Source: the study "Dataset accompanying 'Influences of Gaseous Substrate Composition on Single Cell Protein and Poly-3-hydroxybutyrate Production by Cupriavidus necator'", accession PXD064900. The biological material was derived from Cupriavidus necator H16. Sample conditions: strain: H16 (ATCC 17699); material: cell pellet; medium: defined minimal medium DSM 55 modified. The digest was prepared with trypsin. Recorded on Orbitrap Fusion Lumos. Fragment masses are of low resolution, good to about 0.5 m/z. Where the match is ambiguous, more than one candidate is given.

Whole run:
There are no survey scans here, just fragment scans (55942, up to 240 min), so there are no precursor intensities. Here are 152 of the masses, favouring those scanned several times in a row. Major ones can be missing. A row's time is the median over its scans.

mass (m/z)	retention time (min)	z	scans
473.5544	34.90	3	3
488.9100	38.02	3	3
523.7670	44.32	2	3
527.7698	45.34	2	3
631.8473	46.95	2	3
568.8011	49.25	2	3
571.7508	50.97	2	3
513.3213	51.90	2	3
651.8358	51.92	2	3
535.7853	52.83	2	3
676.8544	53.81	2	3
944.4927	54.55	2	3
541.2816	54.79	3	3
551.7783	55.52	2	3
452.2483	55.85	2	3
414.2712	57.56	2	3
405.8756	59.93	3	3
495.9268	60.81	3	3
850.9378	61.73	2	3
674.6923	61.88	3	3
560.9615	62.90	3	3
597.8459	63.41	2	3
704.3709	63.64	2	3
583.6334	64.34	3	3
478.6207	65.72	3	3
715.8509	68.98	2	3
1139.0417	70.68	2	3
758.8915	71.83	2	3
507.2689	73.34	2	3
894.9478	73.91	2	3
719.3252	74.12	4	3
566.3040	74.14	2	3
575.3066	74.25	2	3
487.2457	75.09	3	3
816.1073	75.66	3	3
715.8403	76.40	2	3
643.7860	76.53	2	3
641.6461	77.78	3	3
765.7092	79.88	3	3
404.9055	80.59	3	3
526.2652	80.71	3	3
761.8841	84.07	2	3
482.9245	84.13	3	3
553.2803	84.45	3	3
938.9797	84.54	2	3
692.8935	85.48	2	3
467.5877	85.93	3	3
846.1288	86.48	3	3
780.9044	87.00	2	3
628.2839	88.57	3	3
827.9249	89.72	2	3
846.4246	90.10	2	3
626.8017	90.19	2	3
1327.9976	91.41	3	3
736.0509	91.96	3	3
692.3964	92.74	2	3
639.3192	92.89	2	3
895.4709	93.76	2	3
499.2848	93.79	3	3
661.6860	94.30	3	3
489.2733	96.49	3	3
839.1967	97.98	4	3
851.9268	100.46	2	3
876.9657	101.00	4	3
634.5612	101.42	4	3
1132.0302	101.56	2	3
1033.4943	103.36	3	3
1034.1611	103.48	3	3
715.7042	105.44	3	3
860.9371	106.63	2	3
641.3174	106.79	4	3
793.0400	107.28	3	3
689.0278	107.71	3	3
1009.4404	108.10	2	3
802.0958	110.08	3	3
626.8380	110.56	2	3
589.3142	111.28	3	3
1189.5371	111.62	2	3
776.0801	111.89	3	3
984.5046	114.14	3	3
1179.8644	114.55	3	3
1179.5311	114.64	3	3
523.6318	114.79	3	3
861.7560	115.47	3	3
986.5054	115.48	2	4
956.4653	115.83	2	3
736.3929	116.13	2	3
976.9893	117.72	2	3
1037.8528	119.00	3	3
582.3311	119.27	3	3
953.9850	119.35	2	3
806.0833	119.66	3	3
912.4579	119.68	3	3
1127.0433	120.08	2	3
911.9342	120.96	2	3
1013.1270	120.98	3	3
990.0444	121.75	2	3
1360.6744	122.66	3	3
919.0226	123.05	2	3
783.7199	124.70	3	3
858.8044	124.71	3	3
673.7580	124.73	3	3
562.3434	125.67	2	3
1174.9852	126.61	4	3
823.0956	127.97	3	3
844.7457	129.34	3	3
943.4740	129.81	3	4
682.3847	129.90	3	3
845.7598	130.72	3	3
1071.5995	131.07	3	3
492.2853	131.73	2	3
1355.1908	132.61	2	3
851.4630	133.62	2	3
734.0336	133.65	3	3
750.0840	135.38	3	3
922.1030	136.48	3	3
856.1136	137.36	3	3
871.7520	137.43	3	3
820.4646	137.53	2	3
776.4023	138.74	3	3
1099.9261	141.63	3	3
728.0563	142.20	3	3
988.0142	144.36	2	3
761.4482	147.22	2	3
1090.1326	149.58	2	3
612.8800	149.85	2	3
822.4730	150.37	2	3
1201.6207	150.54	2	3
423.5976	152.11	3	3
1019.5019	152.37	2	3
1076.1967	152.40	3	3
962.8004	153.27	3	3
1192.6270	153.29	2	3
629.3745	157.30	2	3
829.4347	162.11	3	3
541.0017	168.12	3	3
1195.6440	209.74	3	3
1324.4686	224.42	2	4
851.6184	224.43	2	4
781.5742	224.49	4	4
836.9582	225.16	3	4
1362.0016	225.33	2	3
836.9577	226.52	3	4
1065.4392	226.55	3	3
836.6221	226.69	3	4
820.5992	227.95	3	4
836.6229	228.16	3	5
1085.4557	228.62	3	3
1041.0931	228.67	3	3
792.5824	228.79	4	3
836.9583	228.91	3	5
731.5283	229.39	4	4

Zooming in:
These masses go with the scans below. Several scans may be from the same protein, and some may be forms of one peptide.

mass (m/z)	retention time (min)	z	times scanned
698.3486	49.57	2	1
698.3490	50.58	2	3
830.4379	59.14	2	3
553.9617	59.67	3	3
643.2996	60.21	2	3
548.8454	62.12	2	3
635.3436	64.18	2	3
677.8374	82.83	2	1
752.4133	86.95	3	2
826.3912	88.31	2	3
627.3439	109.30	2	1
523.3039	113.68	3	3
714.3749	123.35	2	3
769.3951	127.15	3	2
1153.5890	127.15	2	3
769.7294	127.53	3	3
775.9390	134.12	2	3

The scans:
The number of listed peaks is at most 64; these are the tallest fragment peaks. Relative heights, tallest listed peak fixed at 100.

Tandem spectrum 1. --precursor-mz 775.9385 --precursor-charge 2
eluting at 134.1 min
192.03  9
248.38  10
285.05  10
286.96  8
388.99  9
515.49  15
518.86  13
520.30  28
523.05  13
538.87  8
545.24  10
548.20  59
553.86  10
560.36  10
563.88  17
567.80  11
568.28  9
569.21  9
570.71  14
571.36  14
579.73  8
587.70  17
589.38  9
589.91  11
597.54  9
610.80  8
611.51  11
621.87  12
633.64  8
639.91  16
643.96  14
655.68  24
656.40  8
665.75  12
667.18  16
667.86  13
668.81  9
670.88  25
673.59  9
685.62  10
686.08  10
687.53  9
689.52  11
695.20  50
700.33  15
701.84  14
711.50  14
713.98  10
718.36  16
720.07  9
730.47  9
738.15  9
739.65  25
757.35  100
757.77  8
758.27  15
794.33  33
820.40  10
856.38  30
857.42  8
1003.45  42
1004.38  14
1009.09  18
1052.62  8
Peak identities: y7 757.35 | y8 +V 856.38 | y9 +F 1003.45 | y10++ +H 570.71 | y12++ +SL 670.88 | b5 548.20 | b6 +F 695.20 | b7 +V 794.33 | a6 667.18 | y8 isotope 857.42 | y9 isotope 1004.38
Top candidate: [Gln->pyro-Glu]-QVSLHFVPTAILSR - 90%
Protein: Molybdopterin adenylyltransferase (mog, Q0K885)

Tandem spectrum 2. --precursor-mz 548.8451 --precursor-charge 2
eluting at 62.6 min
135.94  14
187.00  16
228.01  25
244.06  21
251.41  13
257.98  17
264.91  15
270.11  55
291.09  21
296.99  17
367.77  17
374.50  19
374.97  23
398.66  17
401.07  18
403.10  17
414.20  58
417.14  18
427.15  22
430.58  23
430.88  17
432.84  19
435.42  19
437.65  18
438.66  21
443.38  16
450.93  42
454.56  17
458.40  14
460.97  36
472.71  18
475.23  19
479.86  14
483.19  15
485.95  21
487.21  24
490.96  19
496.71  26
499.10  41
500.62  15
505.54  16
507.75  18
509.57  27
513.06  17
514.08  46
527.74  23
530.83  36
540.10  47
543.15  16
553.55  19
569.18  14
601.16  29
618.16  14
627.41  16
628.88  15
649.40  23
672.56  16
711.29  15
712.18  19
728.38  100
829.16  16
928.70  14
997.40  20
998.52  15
Peak identities: y2 +PK 244.06 | y4 +NR 514.08 | y5 +L 627.41 | y6 +T 728.38 | y7++ +V 414.20 | y9 +GL 997.40 | y9++ 499.10 | b3 +VGL 270.11 | y6-NH3 711.29 | precursor-H2O++ 540.10 | y9 isotope 998.52
Top candidate: VGLVTLNRPK - 99%
Protein: enoyl-CoA hydratase (H16_A3307, Q0K6J5)

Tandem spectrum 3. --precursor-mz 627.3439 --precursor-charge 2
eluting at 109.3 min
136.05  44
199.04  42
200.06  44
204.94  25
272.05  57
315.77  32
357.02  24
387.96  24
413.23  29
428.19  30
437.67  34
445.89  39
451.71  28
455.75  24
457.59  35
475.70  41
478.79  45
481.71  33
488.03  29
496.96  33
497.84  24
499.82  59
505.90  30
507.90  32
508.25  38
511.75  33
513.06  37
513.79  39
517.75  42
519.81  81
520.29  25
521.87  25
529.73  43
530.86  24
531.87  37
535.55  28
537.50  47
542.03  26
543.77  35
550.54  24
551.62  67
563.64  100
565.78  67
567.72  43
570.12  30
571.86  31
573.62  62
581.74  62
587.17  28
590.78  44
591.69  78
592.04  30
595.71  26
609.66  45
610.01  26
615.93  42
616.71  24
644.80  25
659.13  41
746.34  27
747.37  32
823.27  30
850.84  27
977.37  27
Peak identities: no ion series assigned
Top candidate: unknown

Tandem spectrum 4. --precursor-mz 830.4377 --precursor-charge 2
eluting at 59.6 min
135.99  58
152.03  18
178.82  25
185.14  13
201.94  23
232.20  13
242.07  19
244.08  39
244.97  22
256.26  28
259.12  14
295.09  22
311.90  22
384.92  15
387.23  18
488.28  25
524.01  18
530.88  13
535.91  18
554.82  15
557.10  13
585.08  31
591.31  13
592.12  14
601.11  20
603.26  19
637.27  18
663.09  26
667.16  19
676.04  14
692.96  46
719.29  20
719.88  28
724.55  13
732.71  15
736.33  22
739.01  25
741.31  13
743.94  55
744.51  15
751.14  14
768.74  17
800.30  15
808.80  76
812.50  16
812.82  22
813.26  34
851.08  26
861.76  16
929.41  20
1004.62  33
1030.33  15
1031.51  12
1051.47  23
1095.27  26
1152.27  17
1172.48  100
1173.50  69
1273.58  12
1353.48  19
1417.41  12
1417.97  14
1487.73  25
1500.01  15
Peak identities: y2 +PK 244.08 | y12 1172.48 | y13 +T 1273.58 | y13++ 637.27 | b2 +NS 201.94 | b3 +G 259.12 | b4 +K 387.23 | b6 +TP 585.08 | b3-NH3 242.07 | a6 557.10 | Imm-Y 135.99 | y12 isotope 1173.50
Top candidate: NSGKTPGIIYGGAAEPK - 90%
Protein: Large ribosomal subunit protein bL25 (rplY, Q0KEP9)

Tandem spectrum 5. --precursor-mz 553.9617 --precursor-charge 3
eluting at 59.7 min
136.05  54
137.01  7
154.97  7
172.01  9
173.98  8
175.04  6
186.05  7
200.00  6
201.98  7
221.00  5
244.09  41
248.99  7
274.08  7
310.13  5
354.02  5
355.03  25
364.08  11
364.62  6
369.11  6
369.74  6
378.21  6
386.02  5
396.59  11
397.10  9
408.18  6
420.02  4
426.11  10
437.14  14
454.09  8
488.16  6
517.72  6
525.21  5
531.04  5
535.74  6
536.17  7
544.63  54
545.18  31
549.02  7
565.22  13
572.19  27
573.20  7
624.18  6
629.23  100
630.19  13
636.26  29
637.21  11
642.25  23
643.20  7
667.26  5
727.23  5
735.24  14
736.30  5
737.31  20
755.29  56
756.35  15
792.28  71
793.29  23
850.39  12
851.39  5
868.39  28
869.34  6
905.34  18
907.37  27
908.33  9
Peak identities: y2 +PK 244.09 | y6 572.19 | y7 +G 629.23 | y8 +Y 792.28 | y8++ 396.59 | y9 +I 905.34 | b2 +NS 201.98 | b5 +GKT 488.16 | b7 +PG 642.25 | b8 +I 755.29 | b8++ 378.21 | b9 +I 868.39 | b11++ +YG 544.63 | y3-H2O 355.03 | b7-H2O 624.18 | b8-H2O 737.31 | b9-H2O 850.39 | a2 173.98 | Imm-Y 136.05 | y7 isotope 630.19 | b7 isotope 643.20 | b8 isotope 756.35 | y8 isotope 793.29 | b9 isotope 869.34
Top candidate: NSGKTPGIIYGGAAEPK - 99%
Protein: Large ribosomal subunit protein bL25 (rplY, Q0KEP9)

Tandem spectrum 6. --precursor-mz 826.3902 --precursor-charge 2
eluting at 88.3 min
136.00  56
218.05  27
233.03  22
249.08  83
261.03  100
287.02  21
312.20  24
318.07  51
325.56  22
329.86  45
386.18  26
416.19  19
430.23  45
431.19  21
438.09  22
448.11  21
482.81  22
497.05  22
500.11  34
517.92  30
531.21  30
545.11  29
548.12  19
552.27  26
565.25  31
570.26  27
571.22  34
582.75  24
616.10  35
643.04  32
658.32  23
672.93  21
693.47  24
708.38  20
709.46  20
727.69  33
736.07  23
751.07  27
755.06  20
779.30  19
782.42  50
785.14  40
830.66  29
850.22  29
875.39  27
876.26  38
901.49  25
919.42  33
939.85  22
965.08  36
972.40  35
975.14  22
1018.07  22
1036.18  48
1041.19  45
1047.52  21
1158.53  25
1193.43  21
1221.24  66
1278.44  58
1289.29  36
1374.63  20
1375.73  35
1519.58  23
Peak identities: y7 751.07 | y8 +V 850.22 | y9 +D 965.08 | y10 +A 1036.18 | y12 +NA 1221.24 | y13 +G 1278.44 | b2 +IF 261.03 | b5 +LGN 545.11 | b6 +A 616.10 | b9 +ADV 901.49 | a2 233.03
Top candidate: IFLGNAADVEM[Oxidation]DGAGR - 99%
Protein: Transcriptional regulator MraZ (mraZ, A0AAE6DH78)

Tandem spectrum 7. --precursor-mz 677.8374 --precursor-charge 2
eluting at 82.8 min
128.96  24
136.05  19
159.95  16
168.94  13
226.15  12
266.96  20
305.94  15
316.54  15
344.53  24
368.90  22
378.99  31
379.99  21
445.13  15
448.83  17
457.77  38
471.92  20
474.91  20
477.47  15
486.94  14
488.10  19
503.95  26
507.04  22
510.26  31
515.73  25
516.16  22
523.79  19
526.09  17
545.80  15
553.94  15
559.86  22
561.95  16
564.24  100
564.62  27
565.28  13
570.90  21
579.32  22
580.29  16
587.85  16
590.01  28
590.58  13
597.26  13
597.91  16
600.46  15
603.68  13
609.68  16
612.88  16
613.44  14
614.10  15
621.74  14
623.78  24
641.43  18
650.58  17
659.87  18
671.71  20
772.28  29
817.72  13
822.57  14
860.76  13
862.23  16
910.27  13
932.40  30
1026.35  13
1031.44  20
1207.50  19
Peak identities: y10 932.40 | y12 +FQ 1207.50 | b8 822.57 | y10-H2O++ 457.77
Top candidate: M[Oxidation]FQGASALSLDAK - 90%
Protein: Transcriptional regulator MraZ (mraZ, A0AAE6DH78)

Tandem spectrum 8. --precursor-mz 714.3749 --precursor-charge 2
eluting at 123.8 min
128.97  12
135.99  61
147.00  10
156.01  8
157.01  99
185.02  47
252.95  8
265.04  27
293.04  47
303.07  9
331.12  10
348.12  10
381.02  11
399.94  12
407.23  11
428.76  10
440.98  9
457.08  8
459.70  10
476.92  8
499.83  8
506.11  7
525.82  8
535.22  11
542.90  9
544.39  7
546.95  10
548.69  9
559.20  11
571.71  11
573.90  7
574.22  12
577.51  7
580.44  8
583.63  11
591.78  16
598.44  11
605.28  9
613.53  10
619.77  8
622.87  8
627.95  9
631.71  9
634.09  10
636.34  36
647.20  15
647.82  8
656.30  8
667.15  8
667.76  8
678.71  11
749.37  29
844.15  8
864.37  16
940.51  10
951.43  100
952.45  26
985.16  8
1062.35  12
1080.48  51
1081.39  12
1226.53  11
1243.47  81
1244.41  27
Peak identities: y1 +K 147.00 | y3 +FL 407.23 | y4 +Q 535.22 | y5 +T 636.34 | y6 +I 749.37 | y7 +D 864.37 | y8 +S 951.43 | y9 +E 1080.48 | y10 +Y 1243.47 | y11++ +I 678.71 | b2 +AI 185.02 | b3 +Y 348.12 | y1-H2O 128.97 | y10-NH3 1226.53 | a2 157.01 | Imm-Y 135.99 | y8 isotope 952.45 | y9 isotope 1081.39 | y10 isotope 1244.41
Top candidate: AIYESDITQFLK - 99%
Protein: DUF3460 family protein (H16_A2957, Q0K7I8)

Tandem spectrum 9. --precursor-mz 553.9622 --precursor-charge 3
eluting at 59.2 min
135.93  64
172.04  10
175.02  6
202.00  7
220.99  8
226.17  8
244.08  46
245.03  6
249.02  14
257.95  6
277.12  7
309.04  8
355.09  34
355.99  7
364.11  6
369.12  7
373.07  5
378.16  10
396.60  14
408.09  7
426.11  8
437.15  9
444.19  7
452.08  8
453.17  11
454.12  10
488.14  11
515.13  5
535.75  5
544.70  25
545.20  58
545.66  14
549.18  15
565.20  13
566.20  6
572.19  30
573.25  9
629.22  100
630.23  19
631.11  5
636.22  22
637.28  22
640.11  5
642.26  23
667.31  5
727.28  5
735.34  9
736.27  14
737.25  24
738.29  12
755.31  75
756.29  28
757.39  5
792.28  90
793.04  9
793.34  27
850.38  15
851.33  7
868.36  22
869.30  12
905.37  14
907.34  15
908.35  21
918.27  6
Same precursor as scan 5. The peaks in common include that scan's b8++, b9, y2, y6, y7, y8, y8++ and y9.
Peak identities: y2 +PK 244.08 | y3 +E 373.07 | y4 +A 444.19 | y5 +A 515.13 | y6 +G 572.19 | y7 +G 629.22 | y8 +Y 792.28 | y8++ 396.60 | y9 +I 905.37 | y9++ 453.17 | b2 +NS 202.00 | b5 +GKT 488.14 | b7 +PG 642.26 | b8 +I 755.31 | b8++ 378.16 | b9 +I 868.36 | b11++ +YG 545.20 | y3-H2O 355.09 | b9-H2O 850.38 | b11-H2O++ 535.75 | Imm-Y 135.93 | y3-H2O isotope 355.99 | y7 isotope 630.23 | b8 isotope 756.29 | b9 isotope 869.30
Top candidate: NSGKTPGIIYGGAAEPK - 99%
Protein: Large ribosomal subunit protein bL25 (rplY, Q0KEP9)

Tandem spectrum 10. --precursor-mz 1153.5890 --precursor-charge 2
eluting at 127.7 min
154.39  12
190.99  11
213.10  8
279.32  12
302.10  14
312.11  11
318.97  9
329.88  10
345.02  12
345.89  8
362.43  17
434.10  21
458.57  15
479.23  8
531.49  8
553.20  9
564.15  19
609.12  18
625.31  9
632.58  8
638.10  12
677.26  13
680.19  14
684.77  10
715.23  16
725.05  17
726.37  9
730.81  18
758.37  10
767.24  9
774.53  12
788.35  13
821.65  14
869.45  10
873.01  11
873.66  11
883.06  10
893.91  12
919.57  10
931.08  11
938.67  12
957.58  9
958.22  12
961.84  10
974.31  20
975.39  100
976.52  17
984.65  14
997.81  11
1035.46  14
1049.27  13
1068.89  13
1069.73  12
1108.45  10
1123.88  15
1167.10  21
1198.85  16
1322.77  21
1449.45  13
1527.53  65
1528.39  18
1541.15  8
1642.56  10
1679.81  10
Peak identities: y5 625.31 | y9 975.39 | y15 1527.53 | y18++ +YAV 931.08 | b6 609.12 | b7 +A 680.19 | y9-NH3 958.22 | y17-H2O 1679.81 | y9 isotope 976.52 | y15 isotope 1528.39
Top candidate: VAFAGYAVPAEGVVPPGVDYAEK - 90%
Protein: Glutathione-binding protein GsiB (gsiB, A0AAE5ZDG5)

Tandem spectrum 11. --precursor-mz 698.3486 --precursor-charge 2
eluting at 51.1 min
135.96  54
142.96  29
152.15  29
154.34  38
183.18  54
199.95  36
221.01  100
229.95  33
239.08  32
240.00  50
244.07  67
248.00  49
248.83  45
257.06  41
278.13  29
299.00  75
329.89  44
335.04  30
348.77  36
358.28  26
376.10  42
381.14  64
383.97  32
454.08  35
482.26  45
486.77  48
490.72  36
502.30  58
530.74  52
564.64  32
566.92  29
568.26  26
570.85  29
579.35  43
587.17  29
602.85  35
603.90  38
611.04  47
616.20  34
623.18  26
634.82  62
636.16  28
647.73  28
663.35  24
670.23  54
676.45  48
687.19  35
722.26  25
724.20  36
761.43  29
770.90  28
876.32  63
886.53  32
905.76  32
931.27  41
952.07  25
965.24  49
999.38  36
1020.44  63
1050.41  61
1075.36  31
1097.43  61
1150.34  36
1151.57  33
Peak identities: y2 +DN 248.00 | y3 +Q 376.10 | y9 1097.43 | b3 +VAQ 299.00 | b9 1020.44 | a2 142.96 | Imm-Y 135.96
Top candidate: VAQKPYVYAQDN - 90%
Protein: DUF3460 family protein (H16_A2957, Q0K7I8)

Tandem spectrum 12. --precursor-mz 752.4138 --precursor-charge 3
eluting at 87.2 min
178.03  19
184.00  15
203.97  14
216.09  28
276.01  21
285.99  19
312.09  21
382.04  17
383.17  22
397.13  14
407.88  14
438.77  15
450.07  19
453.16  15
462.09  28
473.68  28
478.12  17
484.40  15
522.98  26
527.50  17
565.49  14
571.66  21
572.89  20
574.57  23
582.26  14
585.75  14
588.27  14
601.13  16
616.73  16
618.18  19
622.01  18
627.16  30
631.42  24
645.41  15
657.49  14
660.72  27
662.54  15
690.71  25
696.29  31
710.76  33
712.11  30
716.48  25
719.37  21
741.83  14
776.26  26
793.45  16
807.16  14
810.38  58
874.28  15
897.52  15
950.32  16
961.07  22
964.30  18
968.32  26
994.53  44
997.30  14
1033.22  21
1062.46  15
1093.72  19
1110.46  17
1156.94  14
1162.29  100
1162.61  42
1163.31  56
Peak identities: y6 618.18 | y7 +T 719.37 | y8 +G 776.26 | y10 +TS 964.30 | y12 +PT 1162.29 | y13++ +V 631.42 | b8 810.38 | b10 +IA 994.53 | b11 +V 1093.72 | b3-H2O 312.09 | b8-NH3 793.45 | b6-H2O or y12++ 582.26
Top candidate: ITDKAAPLIAVPTTSGTGSEVAR - 90%
Protein: 4-hydroxybutyrate dehydrogenase (gbd, Q59104)

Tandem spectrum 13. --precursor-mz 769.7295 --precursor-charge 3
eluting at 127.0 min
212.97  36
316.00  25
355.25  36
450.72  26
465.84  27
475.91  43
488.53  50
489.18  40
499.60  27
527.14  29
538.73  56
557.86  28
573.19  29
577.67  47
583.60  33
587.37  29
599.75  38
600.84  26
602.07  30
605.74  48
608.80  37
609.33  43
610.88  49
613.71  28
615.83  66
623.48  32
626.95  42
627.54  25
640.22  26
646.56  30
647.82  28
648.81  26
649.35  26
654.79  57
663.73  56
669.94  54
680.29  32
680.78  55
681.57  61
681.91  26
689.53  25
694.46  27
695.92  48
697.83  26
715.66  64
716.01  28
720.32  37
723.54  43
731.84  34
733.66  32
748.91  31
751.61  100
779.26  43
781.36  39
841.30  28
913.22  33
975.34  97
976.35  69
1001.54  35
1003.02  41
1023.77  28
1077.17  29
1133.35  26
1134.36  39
Peak identities: y7 781.36 | y9 +PP 975.34 | y11++ +VV 587.37 | y12++ +G 615.83 | y13++ +E 680.78 | y14++ +A 716.01 | b6 609.33 | b8 +AV 779.26 | b11++ +PAE 538.73 | b12 +G 1133.35 | y9 isotope 976.35
Top candidate: VAFAGYAVPAEGVVPPGVDYAEK via the M+1 peak - 80%
Protein: Glutathione-binding protein GsiB (gsiB, A0AAE5ZDG5), if the peptide is right

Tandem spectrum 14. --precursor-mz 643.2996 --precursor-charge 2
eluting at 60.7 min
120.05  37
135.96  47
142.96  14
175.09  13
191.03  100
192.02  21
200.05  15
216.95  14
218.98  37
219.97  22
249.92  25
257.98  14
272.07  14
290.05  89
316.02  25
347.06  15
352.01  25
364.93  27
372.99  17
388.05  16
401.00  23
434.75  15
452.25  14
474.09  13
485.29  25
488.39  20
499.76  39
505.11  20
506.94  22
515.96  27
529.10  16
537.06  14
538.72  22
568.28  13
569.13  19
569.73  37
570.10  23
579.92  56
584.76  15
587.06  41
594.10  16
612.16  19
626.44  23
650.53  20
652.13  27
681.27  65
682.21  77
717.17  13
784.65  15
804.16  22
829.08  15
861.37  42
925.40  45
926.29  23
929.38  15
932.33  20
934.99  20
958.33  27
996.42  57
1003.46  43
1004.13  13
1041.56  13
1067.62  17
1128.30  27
Peak identities: y3 +M[Oxidation]AK 364.93 | y5 +GM[Oxidation] 569.13 | y6 +I 682.21 | y8++ +AD 434.75 | y9 +G 925.40 | y10 +A 996.42 | y11 +A 1067.62 | b2 +AF 218.98 | b3 +A 290.05 | b8 717.17 | y2-H2O 200.05 | y3-H2O 347.06 | b3-H2O 272.07 | a2 191.03 | Imm-F 120.05 | y9 isotope 926.29
Top candidate: AFAAGADIGM[Oxidation]M[Oxidation]AK - 99%
Protein: enoyl-CoA hydratase (H16_A3307, Q0K6J5)

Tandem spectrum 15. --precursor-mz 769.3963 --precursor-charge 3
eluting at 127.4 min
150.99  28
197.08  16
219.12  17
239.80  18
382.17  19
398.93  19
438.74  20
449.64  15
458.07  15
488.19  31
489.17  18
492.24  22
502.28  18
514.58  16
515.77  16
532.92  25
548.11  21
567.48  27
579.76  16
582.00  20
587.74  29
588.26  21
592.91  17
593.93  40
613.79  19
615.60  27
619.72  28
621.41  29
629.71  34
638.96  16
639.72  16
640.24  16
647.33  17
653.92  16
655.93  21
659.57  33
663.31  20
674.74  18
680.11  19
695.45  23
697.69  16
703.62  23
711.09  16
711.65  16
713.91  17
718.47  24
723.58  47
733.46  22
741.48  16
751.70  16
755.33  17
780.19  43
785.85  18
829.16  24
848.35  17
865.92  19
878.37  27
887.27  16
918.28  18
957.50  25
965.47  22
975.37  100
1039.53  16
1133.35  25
Peak identities: y8 878.37 | y9 +P 975.37 | y9++ 488.19 | y11++ +VV 587.74 | y12++ +G 615.60 | b12 1133.35 | b12++ 567.48 | y4-H2O 492.24 | b7 or y13++ 680.11
Top candidate: VAFAGYAVPAEGVVPPGVDYAEK - 60%
Protein: Glutathione-binding protein GsiB (gsiB, A0AAE5ZDG5), if the peptide is right

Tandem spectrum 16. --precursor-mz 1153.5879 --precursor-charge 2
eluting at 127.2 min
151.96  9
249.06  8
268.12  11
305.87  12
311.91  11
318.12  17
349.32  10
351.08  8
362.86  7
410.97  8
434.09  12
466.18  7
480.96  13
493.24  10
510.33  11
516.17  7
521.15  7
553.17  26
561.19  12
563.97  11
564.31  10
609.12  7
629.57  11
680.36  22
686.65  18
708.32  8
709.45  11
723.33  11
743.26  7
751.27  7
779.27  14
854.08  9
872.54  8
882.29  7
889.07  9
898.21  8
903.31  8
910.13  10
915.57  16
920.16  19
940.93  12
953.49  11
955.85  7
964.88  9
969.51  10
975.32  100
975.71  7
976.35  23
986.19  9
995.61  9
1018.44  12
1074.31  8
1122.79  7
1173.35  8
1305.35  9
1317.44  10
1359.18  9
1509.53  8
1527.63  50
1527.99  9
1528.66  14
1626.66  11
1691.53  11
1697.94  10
Same precursor as scan 10. The peaks in common include that scan's b6, y9 and y15.
Peak identities: y4 510.33 | y9 975.32 | y10 +V 1074.31 | y11 +V 1173.35 | y15 1527.63 | y16 +V 1626.66 | y17 +A 1697.94 | b3 +VAF 318.12 | b6 +AGY 609.12 | b8 +AV 779.27 | y4-NH3 493.24 | a8 751.27 | b7 or y13++ 680.36
Top candidate: VAFAGYAVPAEGVVPPGVDYAEK - 90%
Protein: Glutathione-binding protein GsiB (gsiB, A0AAE5ZDG5)

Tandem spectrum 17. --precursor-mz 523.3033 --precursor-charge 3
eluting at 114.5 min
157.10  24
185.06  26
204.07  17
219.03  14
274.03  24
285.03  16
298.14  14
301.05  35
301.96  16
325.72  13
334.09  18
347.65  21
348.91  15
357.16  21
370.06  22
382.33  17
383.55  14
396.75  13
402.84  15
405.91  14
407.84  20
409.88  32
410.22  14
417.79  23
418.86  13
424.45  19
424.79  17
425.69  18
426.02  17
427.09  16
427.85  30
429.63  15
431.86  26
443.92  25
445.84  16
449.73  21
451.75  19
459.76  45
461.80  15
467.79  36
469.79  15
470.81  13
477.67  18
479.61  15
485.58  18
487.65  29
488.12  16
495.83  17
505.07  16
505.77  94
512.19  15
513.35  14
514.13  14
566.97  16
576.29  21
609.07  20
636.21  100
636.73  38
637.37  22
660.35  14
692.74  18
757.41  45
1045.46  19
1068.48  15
Peak identities: y4 488.12 | y6 +TA 660.35 | y7 +P 757.41 | b9++ 505.77 | y1-H2O 157.10 | b3-NH3 298.14 | b4-H2O 410.22 | y3-H2O or b6++ 357.16
Top candidate: QVSLHFVPTAILSR - 90%
Protein: Molybdopterin adenylyltransferase (mog, Q0K885)

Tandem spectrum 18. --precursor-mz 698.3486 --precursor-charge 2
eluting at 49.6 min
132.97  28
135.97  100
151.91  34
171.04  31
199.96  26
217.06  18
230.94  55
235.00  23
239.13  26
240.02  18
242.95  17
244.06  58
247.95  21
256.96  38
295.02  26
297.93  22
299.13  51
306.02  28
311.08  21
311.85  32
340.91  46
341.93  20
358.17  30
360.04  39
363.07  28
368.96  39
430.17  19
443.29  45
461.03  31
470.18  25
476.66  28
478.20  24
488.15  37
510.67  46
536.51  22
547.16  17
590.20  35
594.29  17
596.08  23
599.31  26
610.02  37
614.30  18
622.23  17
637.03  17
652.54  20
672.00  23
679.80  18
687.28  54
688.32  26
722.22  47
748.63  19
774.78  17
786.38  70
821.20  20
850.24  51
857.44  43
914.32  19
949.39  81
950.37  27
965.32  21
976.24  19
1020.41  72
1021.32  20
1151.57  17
Same precursor as scan 11, but 2 min earlier. The peaks in common include that scan's b3, b9 and y2.
Peak identities: y1 +N 132.97 | y2 +D 247.95 | y5 +YAQ 610.02 | b2 +VA 171.04 | b3 +Q 299.13 | b6 +KPY 687.28 | b7 +V 786.38 | b8 +Y 949.39 | b9 +A 1020.41 | b9++ 510.67 | Imm-Y 135.97 | b6 isotope 688.32 | b8 isotope 950.37 | b9 isotope 1021.32
Top candidate: VAQKPYVYAQDN - 99%
Protein: DUF3460 family protein (H16_A2957, Q0K7I8)

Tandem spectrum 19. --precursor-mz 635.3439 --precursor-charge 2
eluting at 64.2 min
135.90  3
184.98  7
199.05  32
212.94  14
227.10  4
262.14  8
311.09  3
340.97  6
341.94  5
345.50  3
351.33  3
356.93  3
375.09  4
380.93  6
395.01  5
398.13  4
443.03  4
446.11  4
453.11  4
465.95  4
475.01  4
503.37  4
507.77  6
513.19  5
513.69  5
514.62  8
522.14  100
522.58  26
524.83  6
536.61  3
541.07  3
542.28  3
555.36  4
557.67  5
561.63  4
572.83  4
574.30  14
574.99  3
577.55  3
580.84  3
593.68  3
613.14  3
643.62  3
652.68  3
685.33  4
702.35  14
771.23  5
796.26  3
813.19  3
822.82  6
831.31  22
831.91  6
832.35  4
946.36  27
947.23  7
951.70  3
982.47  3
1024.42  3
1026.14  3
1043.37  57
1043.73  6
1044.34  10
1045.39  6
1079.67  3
Peak identities: y2 +SR 262.14 | y3 +I 375.09 | y4 +Q 503.37 | y5 +A 574.30 | y6 +Q 702.35 | y7 +E 831.31 | y8 +D 946.36 | y9 +P 1043.37 | y9++ 522.14 | b2 +LI 227.10 | y6-NH3 685.33 | a2 199.05 | y8 isotope 947.23
Top candidate: LIPDEQAQISR - 99%
Protein: Molybdopterin adenylyltransferase (mog, Q0K885)

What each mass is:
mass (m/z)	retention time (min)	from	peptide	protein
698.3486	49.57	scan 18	VAQKPYVYAQDN	DUF3460 family protein (Q0K7I8)
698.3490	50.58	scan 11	VAQKPYVYAQDN	DUF3460 family protein (Q0K7I8)
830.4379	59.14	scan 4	NSGKTPGIIYGGAAEPK	rplY
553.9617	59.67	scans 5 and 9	NSGKTPGIIYGGAAEPK	rplY
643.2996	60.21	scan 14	AFAAGADIGM[Oxidation]M[Oxidation]AK	enoyl-CoA hydratase (Q0K6J5)
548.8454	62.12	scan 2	VGLVTLNRPK	enoyl-CoA hydratase (Q0K6J5)
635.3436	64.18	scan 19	LIPDEQAQISR	mog
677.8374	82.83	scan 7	M[Oxidation]FQGASALSLDAK	mraZ
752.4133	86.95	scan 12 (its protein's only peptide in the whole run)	ITDKAAPLIAVPTTSGTGSEVAR	gbd (rests on one peptide)
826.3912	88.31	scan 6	IFLGNAADVEM[Oxidation]DGAGR	mraZ
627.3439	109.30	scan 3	unlabelled	-
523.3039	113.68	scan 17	QVSLHFVPTAILSR	mog
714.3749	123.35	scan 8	AIYESDITQFLK	DUF3460 family protein (Q0K7I8)
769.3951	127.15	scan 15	VAFAGYAVPAEGVVPPGVDYAEK (uncertain)	gsiB, if the peptide is right
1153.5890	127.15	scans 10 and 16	VAFAGYAVPAEGVVPPGVDYAEK	gsiB
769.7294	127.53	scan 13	VAFAGYAVPAEGVVPPGVDYAEK via the M+1 peak (uncertain)	gsiB, if the peptide is right
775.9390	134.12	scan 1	[Gln->pyro-Glu]-QVSLHFVPTAILSR	mog

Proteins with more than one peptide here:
- Scans 1, 17 and 19: 2 peptides of Molybdopterin adenylyltransferase (mog, Q0K885). These scans cover residues 58-68 and 117-130 of its 212 residues.
- Scans 2 and 14: 2 peptides of enoyl-CoA hydratase (H16_A3307, Q0K6J5). These scans cover residues 14-23 and 60-72 of its 258 residues.
- Scans 6 and 7: 2 peptides of Transcriptional regulator MraZ (mraZ, A0AAE6DH78). These scans cover residues 1-13 and 72-87 of its 142 residues.
- Scans 8, 11 and 18: 2 peptides of DUF3460 family protein (H16_A2957, Q0K7I8). These scans cover residues 2-13 and 52-63 of its 63 residues.